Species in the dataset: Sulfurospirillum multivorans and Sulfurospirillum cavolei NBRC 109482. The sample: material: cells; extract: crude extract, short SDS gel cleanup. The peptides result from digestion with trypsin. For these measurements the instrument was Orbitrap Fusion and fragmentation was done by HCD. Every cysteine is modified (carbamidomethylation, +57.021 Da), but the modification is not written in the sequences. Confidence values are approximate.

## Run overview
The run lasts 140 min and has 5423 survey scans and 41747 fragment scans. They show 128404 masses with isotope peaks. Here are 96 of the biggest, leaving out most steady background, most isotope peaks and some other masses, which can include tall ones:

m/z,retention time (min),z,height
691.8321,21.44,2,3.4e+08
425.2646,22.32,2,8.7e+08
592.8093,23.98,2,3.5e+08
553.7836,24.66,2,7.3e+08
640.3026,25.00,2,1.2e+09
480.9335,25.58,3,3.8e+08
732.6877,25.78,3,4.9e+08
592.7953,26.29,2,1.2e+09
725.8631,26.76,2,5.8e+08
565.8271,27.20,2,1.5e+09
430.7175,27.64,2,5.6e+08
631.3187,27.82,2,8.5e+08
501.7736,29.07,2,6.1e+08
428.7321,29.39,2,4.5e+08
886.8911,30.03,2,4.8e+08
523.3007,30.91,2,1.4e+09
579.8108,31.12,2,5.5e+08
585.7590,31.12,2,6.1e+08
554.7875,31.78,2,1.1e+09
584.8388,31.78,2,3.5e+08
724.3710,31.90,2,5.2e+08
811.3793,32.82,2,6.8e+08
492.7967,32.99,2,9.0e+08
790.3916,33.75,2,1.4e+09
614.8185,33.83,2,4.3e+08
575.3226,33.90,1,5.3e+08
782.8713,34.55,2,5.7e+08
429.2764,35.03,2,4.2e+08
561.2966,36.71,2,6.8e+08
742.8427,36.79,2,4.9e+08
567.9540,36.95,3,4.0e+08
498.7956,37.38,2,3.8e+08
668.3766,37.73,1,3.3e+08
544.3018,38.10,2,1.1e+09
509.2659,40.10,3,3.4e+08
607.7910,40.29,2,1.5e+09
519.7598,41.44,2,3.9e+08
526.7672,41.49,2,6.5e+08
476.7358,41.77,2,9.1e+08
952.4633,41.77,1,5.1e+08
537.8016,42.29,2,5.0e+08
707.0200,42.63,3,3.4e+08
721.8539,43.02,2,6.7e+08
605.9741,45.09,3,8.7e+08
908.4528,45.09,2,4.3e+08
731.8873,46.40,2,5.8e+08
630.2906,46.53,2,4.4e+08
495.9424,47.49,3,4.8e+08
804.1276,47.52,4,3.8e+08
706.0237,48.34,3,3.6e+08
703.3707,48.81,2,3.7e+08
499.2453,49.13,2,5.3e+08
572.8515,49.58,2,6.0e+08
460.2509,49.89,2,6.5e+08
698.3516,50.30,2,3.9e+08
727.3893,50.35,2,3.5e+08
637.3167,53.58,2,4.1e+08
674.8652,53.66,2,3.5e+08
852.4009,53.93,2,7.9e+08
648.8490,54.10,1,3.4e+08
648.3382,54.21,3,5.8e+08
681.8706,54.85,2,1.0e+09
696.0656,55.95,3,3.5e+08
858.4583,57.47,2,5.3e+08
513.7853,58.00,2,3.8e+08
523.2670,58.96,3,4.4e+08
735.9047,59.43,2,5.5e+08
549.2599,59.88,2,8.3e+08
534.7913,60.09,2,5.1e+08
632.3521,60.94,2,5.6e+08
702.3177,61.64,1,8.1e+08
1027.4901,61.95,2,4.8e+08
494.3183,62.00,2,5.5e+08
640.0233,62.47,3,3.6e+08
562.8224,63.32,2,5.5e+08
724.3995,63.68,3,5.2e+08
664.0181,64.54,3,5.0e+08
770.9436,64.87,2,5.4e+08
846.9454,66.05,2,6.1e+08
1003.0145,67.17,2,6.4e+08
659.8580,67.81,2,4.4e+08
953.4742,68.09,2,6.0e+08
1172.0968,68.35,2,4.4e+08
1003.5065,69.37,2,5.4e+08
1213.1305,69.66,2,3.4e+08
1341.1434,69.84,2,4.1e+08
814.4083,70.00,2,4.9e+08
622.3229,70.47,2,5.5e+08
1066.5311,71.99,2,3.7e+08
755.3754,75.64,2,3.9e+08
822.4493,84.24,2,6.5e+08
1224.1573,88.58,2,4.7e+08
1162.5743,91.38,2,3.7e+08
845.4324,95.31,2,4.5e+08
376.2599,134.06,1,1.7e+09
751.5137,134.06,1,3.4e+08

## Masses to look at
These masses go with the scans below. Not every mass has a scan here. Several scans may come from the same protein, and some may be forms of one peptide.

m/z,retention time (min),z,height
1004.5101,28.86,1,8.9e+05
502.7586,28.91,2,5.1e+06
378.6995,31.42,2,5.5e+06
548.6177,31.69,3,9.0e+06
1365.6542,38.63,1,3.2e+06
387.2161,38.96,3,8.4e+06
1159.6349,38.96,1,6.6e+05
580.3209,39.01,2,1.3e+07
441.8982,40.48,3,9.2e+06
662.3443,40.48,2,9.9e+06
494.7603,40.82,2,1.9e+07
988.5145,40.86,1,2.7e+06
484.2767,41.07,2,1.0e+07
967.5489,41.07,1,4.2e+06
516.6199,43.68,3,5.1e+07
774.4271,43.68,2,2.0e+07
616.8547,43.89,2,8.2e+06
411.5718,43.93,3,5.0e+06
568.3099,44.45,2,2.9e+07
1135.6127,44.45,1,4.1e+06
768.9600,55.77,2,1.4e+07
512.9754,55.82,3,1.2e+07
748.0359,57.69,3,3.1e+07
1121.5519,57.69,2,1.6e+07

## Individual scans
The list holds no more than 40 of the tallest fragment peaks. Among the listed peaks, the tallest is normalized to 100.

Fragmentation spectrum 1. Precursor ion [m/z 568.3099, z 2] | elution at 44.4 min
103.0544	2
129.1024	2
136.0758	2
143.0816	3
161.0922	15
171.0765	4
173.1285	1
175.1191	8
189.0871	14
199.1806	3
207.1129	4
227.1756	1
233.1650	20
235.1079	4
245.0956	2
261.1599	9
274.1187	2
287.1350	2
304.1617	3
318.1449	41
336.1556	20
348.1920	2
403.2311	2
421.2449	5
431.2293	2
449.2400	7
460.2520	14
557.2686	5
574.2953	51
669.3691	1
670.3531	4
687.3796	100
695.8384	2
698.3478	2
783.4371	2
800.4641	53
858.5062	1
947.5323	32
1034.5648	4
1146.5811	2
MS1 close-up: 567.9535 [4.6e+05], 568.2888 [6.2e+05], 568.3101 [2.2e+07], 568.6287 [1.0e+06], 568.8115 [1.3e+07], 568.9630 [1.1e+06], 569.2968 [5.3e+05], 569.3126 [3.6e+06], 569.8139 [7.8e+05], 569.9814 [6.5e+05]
Leading candidate: TSFIINGVER
Reliability: confident
Lower-ranked matches: none close
Source protein: DNA-directed RNA polymerase subunit beta (rpoB, A0AA86AJL6)
Matched peaks: 175.1191 [y1]; 304.1617 [y2]; 403.2311 [y3]; 460.2520 [y4]; 574.2953 [y5]; 687.3796 [y6]; 800.4641 [y7]; 947.5323 [y8]; 1034.5648 [y9]; 189.0871 [b2]; 336.1556 [b3]; 449.2400 [b4]; 287.1350 [y2-NH3]; 557.2686 [y5-NH3]; 669.3691 [y6-H2O]; 670.3531 [y6-NH3]; 783.4371 [y7-NH3]; 171.0765 [b2-H2O]; 318.1449 [b3-H2O]; 431.2293 [b4-H2O]; 161.0922 [a2]; 421.2449 [a4]; 199.1806 [int(II-CO)]; 207.1129 [int(SF-CO)]; 227.1756 [int(II)]; 233.1650 [int(FI-CO)]; 235.1079 [int(SF)]; 261.1599 [int(FI)]; 348.1920 [int(SFI)]

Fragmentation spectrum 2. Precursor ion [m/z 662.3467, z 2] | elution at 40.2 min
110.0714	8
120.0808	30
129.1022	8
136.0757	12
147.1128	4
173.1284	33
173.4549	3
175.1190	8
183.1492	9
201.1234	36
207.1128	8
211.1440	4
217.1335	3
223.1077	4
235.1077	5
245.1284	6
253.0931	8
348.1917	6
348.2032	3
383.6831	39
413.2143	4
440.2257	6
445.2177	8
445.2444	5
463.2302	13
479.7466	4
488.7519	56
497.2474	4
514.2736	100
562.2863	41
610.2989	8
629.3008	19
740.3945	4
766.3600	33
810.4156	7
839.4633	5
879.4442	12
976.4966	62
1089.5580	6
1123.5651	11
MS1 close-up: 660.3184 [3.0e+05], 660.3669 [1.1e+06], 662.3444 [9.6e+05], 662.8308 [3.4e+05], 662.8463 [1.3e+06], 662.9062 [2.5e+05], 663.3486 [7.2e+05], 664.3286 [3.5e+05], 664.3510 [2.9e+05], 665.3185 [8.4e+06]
Leading candidate: SIFPIHDPQNR
Reliability: confident
Lower-ranked matches: none close
Source protein: DNA-directed RNA polymerase subunit beta (rpoB, A0AA86AJL6)
Matched peaks: 175.1190 [y1]; 514.2736 [y4]; 629.3008 [y5]; 766.3600 [y6]; 383.6831 [y6 2+]; 879.4442 [y7]; 440.2257 [y7 2+]; 976.4966 [y8]; 488.7519 [y8 2+]; 1123.5651 [y9]; 562.2863 [y9 2+]; 201.1234 [b2]; 348.1917 [b3]; 445.2444 [b4]; 810.4156 [b7]; 497.2474 [y4-NH3]; 479.7466 [y8-H2O 2+]; 173.1284 [a2]; 183.1492 [int(PI-CO)]; 211.1440 [int(PI)]; 217.1335 [int(FP-CO)]; 245.1284 [int(FP)]; 253.0931 [int(HD)]; 348.2032 [int(PIH)]; 463.2302 [int(PIHD)]; 110.0714 [imm H]; 120.0808 [imm F]

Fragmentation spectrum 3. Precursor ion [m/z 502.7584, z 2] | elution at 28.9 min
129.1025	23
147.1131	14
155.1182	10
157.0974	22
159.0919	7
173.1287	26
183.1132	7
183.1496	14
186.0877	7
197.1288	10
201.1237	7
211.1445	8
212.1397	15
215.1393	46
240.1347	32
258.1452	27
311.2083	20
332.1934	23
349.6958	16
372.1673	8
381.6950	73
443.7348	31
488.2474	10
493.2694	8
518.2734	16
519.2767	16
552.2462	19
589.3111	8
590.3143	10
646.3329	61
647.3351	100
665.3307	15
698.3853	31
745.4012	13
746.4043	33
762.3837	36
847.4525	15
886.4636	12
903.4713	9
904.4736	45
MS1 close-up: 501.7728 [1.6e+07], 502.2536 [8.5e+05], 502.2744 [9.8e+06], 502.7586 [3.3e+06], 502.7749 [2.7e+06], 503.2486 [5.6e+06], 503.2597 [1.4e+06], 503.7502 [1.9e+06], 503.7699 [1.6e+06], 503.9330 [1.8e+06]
Leading candidate: EIPLM[+15.9949]TER
Reliability: probable
Lower-ranked matches: none close
Source protein: DNA-directed RNA polymerase subunit beta (rpoB, A0AA86AJL6)
Matched peaks: 552.2462 [y4]; 665.3307 [y5]; 762.3837 [y6]; 381.6950 [y6 2+]; 488.2474 [y4-CH4SO]; 698.3853 [y6-CH4SO]; 349.6958 [y6-CH4SO 2+]; 215.1393 [a2]
Likely co-fragmented peptide: VGTVGAWGQK, 2+, precursor 501.77. Ions: 147.1131 [y1]; 157.0974 [b2]; 258.1452 [b3]; 332.1934 [y3]; 518.2734 [y4]; 589.3111 [y5]; 646.3329 [y6]; 745.4012 [y7]; 903.4713 [y9]

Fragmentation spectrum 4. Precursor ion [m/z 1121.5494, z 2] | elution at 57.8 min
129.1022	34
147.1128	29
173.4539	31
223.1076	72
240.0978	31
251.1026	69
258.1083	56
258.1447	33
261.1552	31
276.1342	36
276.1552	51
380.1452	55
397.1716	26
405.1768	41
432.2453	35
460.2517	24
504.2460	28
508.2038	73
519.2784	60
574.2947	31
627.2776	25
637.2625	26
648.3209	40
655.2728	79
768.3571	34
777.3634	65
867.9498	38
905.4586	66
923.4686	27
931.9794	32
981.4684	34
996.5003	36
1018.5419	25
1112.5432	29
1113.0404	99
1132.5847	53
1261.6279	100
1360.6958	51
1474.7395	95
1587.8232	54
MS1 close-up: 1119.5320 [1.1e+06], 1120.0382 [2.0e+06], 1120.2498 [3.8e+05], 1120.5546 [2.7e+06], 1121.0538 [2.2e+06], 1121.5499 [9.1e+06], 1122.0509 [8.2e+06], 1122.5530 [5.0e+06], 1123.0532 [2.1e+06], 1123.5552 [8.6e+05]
Leading candidate: SYEQFLNVENLKEESGVEK
Reliability: confident
Lower-ranked matches: none close
Source protein: DNA-directed RNA polymerase subunit beta (rpoB, A0AA86AJL6)
Matched peaks: 147.1128 [y1]; 276.1552 [y2]; 432.2453 [y4]; 519.2784 [y5]; 648.3209 [y6]; 777.3634 [y7]; 905.4586 [y8]; 1018.5419 [y9]; 1132.5847 [y10]; 1261.6279 [y11]; 1360.6958 [y12]; 1474.7395 [y13]; 1587.8232 [y14]; 867.9498 [y15 2+]; 931.9794 [y16 2+]; 996.5003 [y17 2+]; 251.1026 [b2]; 380.1452 [b3]; 508.2038 [b4]; 655.2728 [b5]; 768.3571 [b6]; 981.4684 [b8]; 129.1022 [y1-H2O]; 258.1447 [y2-H2O]; 923.4686 [y16-NH3 2+]; 637.2625 [b5-H2O]; 223.1076 [a2]; 627.2776 [a5]; 1112.5432 [precursor-H2O 2+]; 1113.0404 [precursor-NH3 2+]; 240.0978 [int(EQ-H2O)]; 258.1083 [int(EQ)]; 276.1342 [int(QF)]; 405.1768 [int(EQF)]

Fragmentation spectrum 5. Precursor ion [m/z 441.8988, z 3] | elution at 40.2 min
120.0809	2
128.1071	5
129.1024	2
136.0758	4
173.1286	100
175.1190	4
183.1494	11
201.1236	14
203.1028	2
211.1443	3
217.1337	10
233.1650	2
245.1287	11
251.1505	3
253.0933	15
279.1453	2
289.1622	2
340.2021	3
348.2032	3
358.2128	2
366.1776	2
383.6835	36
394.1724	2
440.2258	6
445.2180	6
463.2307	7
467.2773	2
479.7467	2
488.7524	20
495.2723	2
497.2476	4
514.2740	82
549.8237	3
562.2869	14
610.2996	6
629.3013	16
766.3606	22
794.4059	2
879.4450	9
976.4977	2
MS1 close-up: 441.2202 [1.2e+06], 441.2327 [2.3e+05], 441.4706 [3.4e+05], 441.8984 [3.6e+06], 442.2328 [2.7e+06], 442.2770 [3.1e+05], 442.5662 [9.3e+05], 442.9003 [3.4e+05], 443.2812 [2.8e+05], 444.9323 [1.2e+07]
The same neutral mass as scan 2, at another charge and at about the same time. Recurring here: that scan's y5, y6, y6 2+, y7, y7 2+, y8, y8 2+ and y9 2+.
Leading candidate: SIFPIHDPQNR
Reliability: confident
Lower-ranked matches: none close
Source protein: DNA-directed RNA polymerase subunit beta (rpoB, A0AA86AJL6)
Matched peaks: 175.1190 [y1]; 289.1622 [y2]; 514.2740 [y4]; 629.3013 [y5]; 766.3606 [y6]; 383.6835 [y6 2+]; 879.4450 [y7]; 440.2258 [y7 2+]; 976.4977 [y8]; 488.7524 [y8 2+]; 562.2869 [y9 2+]; 201.1236 [b2]; 497.2476 [y4-NH3]; 479.7467 [y8-H2O 2+]; 173.1286 [a2]; 183.1494 [int(PI-CO)]; 211.1443 [int(PI)]; 217.1337 [int(FP-CO)]; 245.1287 [int(FP)]; 251.1505 [int(IH)]; 253.0933 [int(HD)]; 348.2032 [int(PIH)]; 358.2128 [int(IFP)]; 366.1776 [int(IHD)]; 463.2307 [int(PIHD)]; 495.2723 [int(FPIH)]; 120.0809 [imm F]

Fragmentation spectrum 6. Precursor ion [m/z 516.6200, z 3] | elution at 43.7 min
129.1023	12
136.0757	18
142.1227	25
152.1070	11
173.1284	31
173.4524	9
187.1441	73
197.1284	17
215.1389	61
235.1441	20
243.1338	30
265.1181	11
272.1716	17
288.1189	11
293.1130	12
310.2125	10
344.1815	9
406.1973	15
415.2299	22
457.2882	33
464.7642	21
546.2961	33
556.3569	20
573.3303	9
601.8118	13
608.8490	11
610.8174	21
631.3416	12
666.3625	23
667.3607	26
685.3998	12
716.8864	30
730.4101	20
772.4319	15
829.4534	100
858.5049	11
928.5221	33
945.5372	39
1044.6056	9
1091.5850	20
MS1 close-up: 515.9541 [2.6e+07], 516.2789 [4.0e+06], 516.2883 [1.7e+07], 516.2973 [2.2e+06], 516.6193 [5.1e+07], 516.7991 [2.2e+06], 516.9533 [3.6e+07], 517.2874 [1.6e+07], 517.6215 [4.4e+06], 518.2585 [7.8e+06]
Leading candidate: LTLEYVGSEVGKPR
Reliability: confident
Lower-ranked matches: none close
Source protein: DNA-directed RNA polymerase subunit beta (rpoB, A0AA86AJL6)
Matched peaks: 272.1716 [y2]; 457.2882 [y4]; 556.3569 [y5]; 685.3998 [y6]; 772.4319 [y7]; 829.4534 [y8]; 415.2299 [y8 2+]; 928.5221 [y9]; 464.7642 [y9 2+]; 1091.5850 [y10]; 546.2961 [y10 2+]; 610.8174 [y11 2+]; 667.3607 [y12 2+]; 215.1389 [b2]; 601.8118 [y11-H2O 2+]; 197.1284 [b2-H2O]; 310.2125 [b3-H2O]; 187.1441 [a2]; 243.1338 [int(LE)]; 265.1181 [int(EY-CO)]; 293.1130 [int(EY)]; 344.1815 [int(TLE)]; 406.1973 [int(LEY)]; 136.0757 [imm Y]
Likely co-fragmented peptide: ITDATVSKVDELVR, 3+, precursor 515.95. Ions: 631.3416 [y5]; 730.4101 [y6]; 858.5049 [y7]; 945.5372 [y8]; 1044.6056 [y9]

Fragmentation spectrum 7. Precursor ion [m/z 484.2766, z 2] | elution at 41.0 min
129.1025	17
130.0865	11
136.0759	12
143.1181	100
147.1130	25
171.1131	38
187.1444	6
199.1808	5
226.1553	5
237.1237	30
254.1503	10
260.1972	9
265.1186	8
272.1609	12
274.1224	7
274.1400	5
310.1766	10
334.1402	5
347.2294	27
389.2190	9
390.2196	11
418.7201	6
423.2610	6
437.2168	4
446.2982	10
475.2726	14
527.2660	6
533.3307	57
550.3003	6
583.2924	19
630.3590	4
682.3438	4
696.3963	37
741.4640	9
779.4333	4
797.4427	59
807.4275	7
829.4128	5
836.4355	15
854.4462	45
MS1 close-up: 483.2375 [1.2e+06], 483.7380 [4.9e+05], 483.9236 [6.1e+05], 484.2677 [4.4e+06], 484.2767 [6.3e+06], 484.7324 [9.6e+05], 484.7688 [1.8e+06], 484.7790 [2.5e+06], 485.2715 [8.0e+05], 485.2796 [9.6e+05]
Leading candidate: GLTYSVSLK
Reliability: confident
Lower-ranked matches: none close
Source protein: DNA-directed RNA polymerase subunit beta (rpoB, A0AA86AJL6)
Matched peaks: 147.1130 [y1]; 260.1972 [y2]; 347.2294 [y3]; 446.2982 [y4]; 533.3307 [y5]; 696.3963 [y6]; 797.4427 [y7]; 171.1131 [b2]; 272.1609 [b3]; 129.1025 [y1-H2O]; 130.0865 [y1-NH3]; 779.4333 [y7-H2O]; 390.2196 [y7-H2O 2+]; 254.1503 [b3-H2O]; 143.1181 [a2]; 475.2726 [precursor-H2O 2+]; 237.1237 [int(TY-CO)]; 265.1186 [int(TY)]; 274.1400 [int(SVS)]; 136.0759 [imm Y]

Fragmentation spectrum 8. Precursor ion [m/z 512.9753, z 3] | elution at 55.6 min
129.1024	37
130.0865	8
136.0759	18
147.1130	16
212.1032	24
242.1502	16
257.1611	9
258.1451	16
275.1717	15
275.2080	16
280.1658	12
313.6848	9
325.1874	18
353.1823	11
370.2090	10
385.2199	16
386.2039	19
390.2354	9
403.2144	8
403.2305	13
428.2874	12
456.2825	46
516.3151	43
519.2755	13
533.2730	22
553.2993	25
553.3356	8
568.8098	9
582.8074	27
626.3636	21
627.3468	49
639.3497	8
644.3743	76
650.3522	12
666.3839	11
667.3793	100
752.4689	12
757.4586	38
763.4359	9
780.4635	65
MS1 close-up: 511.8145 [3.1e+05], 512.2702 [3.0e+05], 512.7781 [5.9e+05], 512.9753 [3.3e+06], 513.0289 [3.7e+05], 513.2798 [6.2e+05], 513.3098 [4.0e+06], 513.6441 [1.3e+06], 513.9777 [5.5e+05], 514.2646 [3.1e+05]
Leading candidate: KIDVPNLLQLQQK
Reliability: confident
Lower-ranked matches: none close
Source protein: DNA-directed RNA polymerase subunit beta (rpoB, A0AA86AJL6)
Matched peaks: 147.1130 [y1]; 275.1717 [y2]; 403.2305 [y3]; 516.3151 [y4]; 644.3743 [y5]; 757.4586 [y6]; 456.2825 [b4]; 553.3356 [b5]; 667.3793 [b6]; 780.4635 [b7]; 129.1024 [y1-H2O]; 130.0865 [y1-NH3]; 257.1611 [y2-H2O]; 258.1451 [y2-NH3]; 385.2199 [y3-H2O]; 386.2039 [y3-NH3]; 627.3468 [y5-NH3]; 650.3522 [b6-NH3]; 325.1874 [b6-H2O 2+]; 763.4359 [b7-NH3]; 428.2874 [a4]; 752.4689 [a7]; 212.1032 [int(PN)]; 242.1502 [int(LQ)]; 370.2090 [int(QLQ)]

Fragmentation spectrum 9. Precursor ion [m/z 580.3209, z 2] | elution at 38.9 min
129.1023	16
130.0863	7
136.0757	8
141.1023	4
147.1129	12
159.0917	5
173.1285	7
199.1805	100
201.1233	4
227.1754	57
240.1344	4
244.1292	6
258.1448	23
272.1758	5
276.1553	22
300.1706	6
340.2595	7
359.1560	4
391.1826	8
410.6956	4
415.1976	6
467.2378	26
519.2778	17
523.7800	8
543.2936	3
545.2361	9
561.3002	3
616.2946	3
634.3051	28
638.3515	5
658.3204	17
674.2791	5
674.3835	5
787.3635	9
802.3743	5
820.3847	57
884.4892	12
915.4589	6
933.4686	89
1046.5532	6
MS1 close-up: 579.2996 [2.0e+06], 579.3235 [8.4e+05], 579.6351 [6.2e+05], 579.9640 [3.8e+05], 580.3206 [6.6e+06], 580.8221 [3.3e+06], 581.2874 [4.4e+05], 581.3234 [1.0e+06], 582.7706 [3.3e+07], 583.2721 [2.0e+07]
Leading candidate: LILWDKDEK
Reliability: confident
Lower-ranked matches: none close
Source protein: DNA-directed RNA polymerase subunit beta (rpoB, A0AA86AJL6)
Matched peaks: 147.1129 [y1]; 276.1553 [y2]; 391.1826 [y3]; 519.2778 [y4]; 634.3051 [y5]; 820.3847 [y6]; 410.6956 [y6 2+]; 933.4686 [y7]; 467.2378 [y7 2+]; 1046.5532 [y8]; 523.7800 [y8 2+]; 227.1754 [b2]; 340.2595 [b3]; 884.4892 [b7]; 129.1023 [y1-H2O]; 130.0863 [y1-NH3]; 258.1448 [y2-H2O]; 616.2946 [y5-H2O]; 802.3743 [y6-H2O]; 915.4589 [y7-H2O]; 199.1805 [a2]; 244.1292 [int(DK)]; 272.1758 [int(LW-CO)]; 300.1706 [int(LW)]; 359.1560 [int(DKD)]; 415.1976 [int(LWD)]; 543.2936 [int(LWDK)]; 545.2361 [int(WDKD)]; 159.0917 [imm W]

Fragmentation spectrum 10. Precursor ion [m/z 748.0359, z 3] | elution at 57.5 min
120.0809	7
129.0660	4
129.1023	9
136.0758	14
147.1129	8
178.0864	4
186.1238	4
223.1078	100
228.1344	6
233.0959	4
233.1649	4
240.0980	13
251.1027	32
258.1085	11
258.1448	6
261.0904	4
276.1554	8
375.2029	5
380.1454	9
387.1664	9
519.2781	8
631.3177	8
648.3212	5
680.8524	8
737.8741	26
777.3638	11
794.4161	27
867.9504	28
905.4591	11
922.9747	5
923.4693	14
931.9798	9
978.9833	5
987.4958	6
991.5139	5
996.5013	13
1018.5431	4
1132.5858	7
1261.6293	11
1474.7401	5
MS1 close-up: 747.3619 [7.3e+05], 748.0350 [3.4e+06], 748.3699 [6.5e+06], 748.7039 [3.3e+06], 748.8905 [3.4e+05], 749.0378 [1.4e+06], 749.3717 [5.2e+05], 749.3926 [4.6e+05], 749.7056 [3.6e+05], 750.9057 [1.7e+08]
Same neutral mass as scan 4, at another charge and at about the same time. The peaks in common include scan 4's y8, y9, y10, y11, y13, y15 2+, y16 2+ and y17 2+.
Leading candidate: SYEQFLNVENLKEESGVEK
Reliability: confident
Lower-ranked matches: none close
Source protein: DNA-directed RNA polymerase subunit beta (rpoB, A0AA86AJL6)
Matched peaks: 147.1129 [y1]; 276.1554 [y2]; 519.2781 [y5]; 648.3212 [y6]; 777.3638 [y7]; 905.4591 [y8]; 1018.5431 [y9]; 1132.5858 [y10]; 1261.6293 [y11]; 631.3177 [y11 2+]; 680.8524 [y12 2+]; 1474.7401 [y13]; 737.8741 [y13 2+]; 794.4161 [y14 2+]; 867.9504 [y15 2+]; 931.9798 [y16 2+]; 996.5013 [y17 2+]; 251.1027 [b2]; 380.1454 [b3]; 129.1023 [y1-H2O]; 258.1448 [y2-H2O]; 922.9747 [y16-H2O 2+]; 923.4693 [y16-NH3 2+]; 987.4958 [y17-H2O 2+]; 223.1078 [a2]; 228.1344 [int(LN)]; 240.0980 [int(EQ-H2O)]; 258.1085 [int(EQ)]; 375.2029 [int(FLN)]; 120.0809 [imm F]; 136.0758 [imm Y]

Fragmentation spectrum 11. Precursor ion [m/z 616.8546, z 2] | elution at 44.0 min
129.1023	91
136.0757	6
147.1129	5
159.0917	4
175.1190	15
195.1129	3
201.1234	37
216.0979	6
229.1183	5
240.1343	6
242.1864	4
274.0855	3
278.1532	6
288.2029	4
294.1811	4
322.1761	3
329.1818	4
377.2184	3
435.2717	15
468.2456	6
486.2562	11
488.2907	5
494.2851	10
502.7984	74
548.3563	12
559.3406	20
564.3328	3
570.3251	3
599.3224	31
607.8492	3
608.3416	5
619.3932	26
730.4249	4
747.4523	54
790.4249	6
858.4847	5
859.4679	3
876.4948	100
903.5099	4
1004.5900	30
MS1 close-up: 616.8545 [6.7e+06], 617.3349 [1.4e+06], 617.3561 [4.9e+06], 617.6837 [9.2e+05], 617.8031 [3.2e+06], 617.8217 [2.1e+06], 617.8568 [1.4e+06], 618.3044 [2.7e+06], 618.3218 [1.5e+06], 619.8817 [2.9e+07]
Leading candidate: DIKEQAIFIR
Reliability: confident
Lower-ranked matches: none close
Source protein: DNA-directed RNA polymerase subunit beta (rpoB, A0AA86AJL6)
Matched peaks: 175.1190 [y1]; 288.2029 [y2]; 435.2717 [y3]; 548.3563 [y4]; 619.3932 [y5]; 747.4523 [y6]; 876.4948 [y7]; 1004.5900 [y8]; 502.7984 [y8 2+]; 559.3406 [y9 2+]; 229.1183 [b2]; 486.2562 [b4]; 730.4249 [y6-NH3]; 858.4847 [y7-H2O]; 859.4679 [y7-NH3]; 494.2851 [y8-NH3 2+]; 468.2456 [b4-H2O]; 201.1234 [a2]; 607.8492 [precursor-H2O 2+]; 608.3416 [precursor-NH3 2+]; 242.1864 [int(IK)]
Likely co-fragmented peptide: TNLIQMVEKR, 2+, precursor 616.35. Ions: 216.0979 [b2]; 329.1818 [b3]; 570.3251 [b5]; 790.4249 [y6]; 903.5099 [y7]

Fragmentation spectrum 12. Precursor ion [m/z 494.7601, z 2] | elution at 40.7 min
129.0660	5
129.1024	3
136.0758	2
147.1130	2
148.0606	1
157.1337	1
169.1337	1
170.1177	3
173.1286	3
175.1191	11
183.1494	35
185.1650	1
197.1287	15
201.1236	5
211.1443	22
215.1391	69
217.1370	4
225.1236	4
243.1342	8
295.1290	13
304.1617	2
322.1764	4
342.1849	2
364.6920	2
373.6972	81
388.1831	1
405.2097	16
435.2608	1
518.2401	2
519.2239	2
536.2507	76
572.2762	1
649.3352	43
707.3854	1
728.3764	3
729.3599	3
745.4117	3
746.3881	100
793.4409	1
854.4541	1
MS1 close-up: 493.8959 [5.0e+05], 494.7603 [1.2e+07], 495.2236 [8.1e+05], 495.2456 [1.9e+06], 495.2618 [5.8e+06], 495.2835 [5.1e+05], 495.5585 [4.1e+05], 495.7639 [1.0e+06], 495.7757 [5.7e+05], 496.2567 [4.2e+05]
Compared with scan 3, the neutral mass is about 16.00 Da lighter. Shifted by that mass, divided by the ion's charge: scan 3's y4 to 536.2507, y5 to 649.3352, y6 to 746.3881, y6 2+ to 373.6972.
Leading candidate: EIPLMTER
Reliability: confident
Lower-ranked matches: none close
Source protein: DNA-directed RNA polymerase subunit beta (rpoB, A0AA86AJL6)
Matched peaks: 175.1191 [y1]; 304.1617 [y2]; 405.2097 [y3]; 536.2507 [y4]; 649.3352 [y5]; 746.3881 [y6]; 373.6972 [y6 2+]; 243.1342 [b2]; 388.1831 [y3-NH3]; 518.2401 [y4-H2O]; 519.2239 [y4-NH3]; 728.3764 [y6-H2O]; 729.3599 [y6-NH3]; 364.6920 [y6-H2O 2+]; 225.1236 [b2-H2O]; 322.1764 [b3-H2O]; 435.2608 [b4-H2O]; 215.1391 [a2]; 183.1494 [int(IP-CO)]; 211.1443 [int(IP)]; 342.1849 [int(PLM)]; 572.2762 [int(PLMTE)]

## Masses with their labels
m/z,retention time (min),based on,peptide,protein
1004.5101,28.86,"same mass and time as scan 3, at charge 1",EIPLM[+15.9949]TER,rpoB
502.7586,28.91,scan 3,EIPLM[+15.9949]TER,rpoB
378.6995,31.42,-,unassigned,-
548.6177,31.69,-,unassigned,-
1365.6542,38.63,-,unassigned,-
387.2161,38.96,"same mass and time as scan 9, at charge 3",LILWDKDEK,rpoB
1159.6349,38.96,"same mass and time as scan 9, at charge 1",LILWDKDEK,rpoB
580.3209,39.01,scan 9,LILWDKDEK,rpoB
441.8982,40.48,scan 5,SIFPIHDPQNR,rpoB
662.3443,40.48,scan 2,SIFPIHDPQNR,rpoB
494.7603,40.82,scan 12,EIPLMTER,rpoB
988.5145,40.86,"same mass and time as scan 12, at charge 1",EIPLMTER,rpoB
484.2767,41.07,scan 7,GLTYSVSLK,rpoB
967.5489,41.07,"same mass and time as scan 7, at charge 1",GLTYSVSLK,rpoB
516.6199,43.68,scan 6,LTLEYVGSEVGKPR,rpoB
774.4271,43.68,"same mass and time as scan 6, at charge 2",LTLEYVGSEVGKPR,rpoB
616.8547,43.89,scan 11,DIKEQAIFIR,rpoB
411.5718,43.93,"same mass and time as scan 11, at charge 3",DIKEQAIFIR,rpoB
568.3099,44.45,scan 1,TSFIINGVER,rpoB
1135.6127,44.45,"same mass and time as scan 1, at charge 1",TSFIINGVER,rpoB
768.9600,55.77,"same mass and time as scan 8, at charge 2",KIDVPNLLQLQQK,rpoB
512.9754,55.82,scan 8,KIDVPNLLQLQQK,rpoB
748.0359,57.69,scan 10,SYEQFLNVENLKEESGVEK,rpoB
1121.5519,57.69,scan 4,SYEQFLNVENLKEESGVEK,rpoB

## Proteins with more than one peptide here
- Scans 1, 2, 3, 4, 5, 6, 7, 8, 9, 10, 11 and 12: 9 peptides of DNA-directed RNA polymerase subunit beta (rpoB, A0AA86AJL6). These scans cover residues 21-52, 56-80, 90-98, 103-111 and 120-147 of its 1385 residues.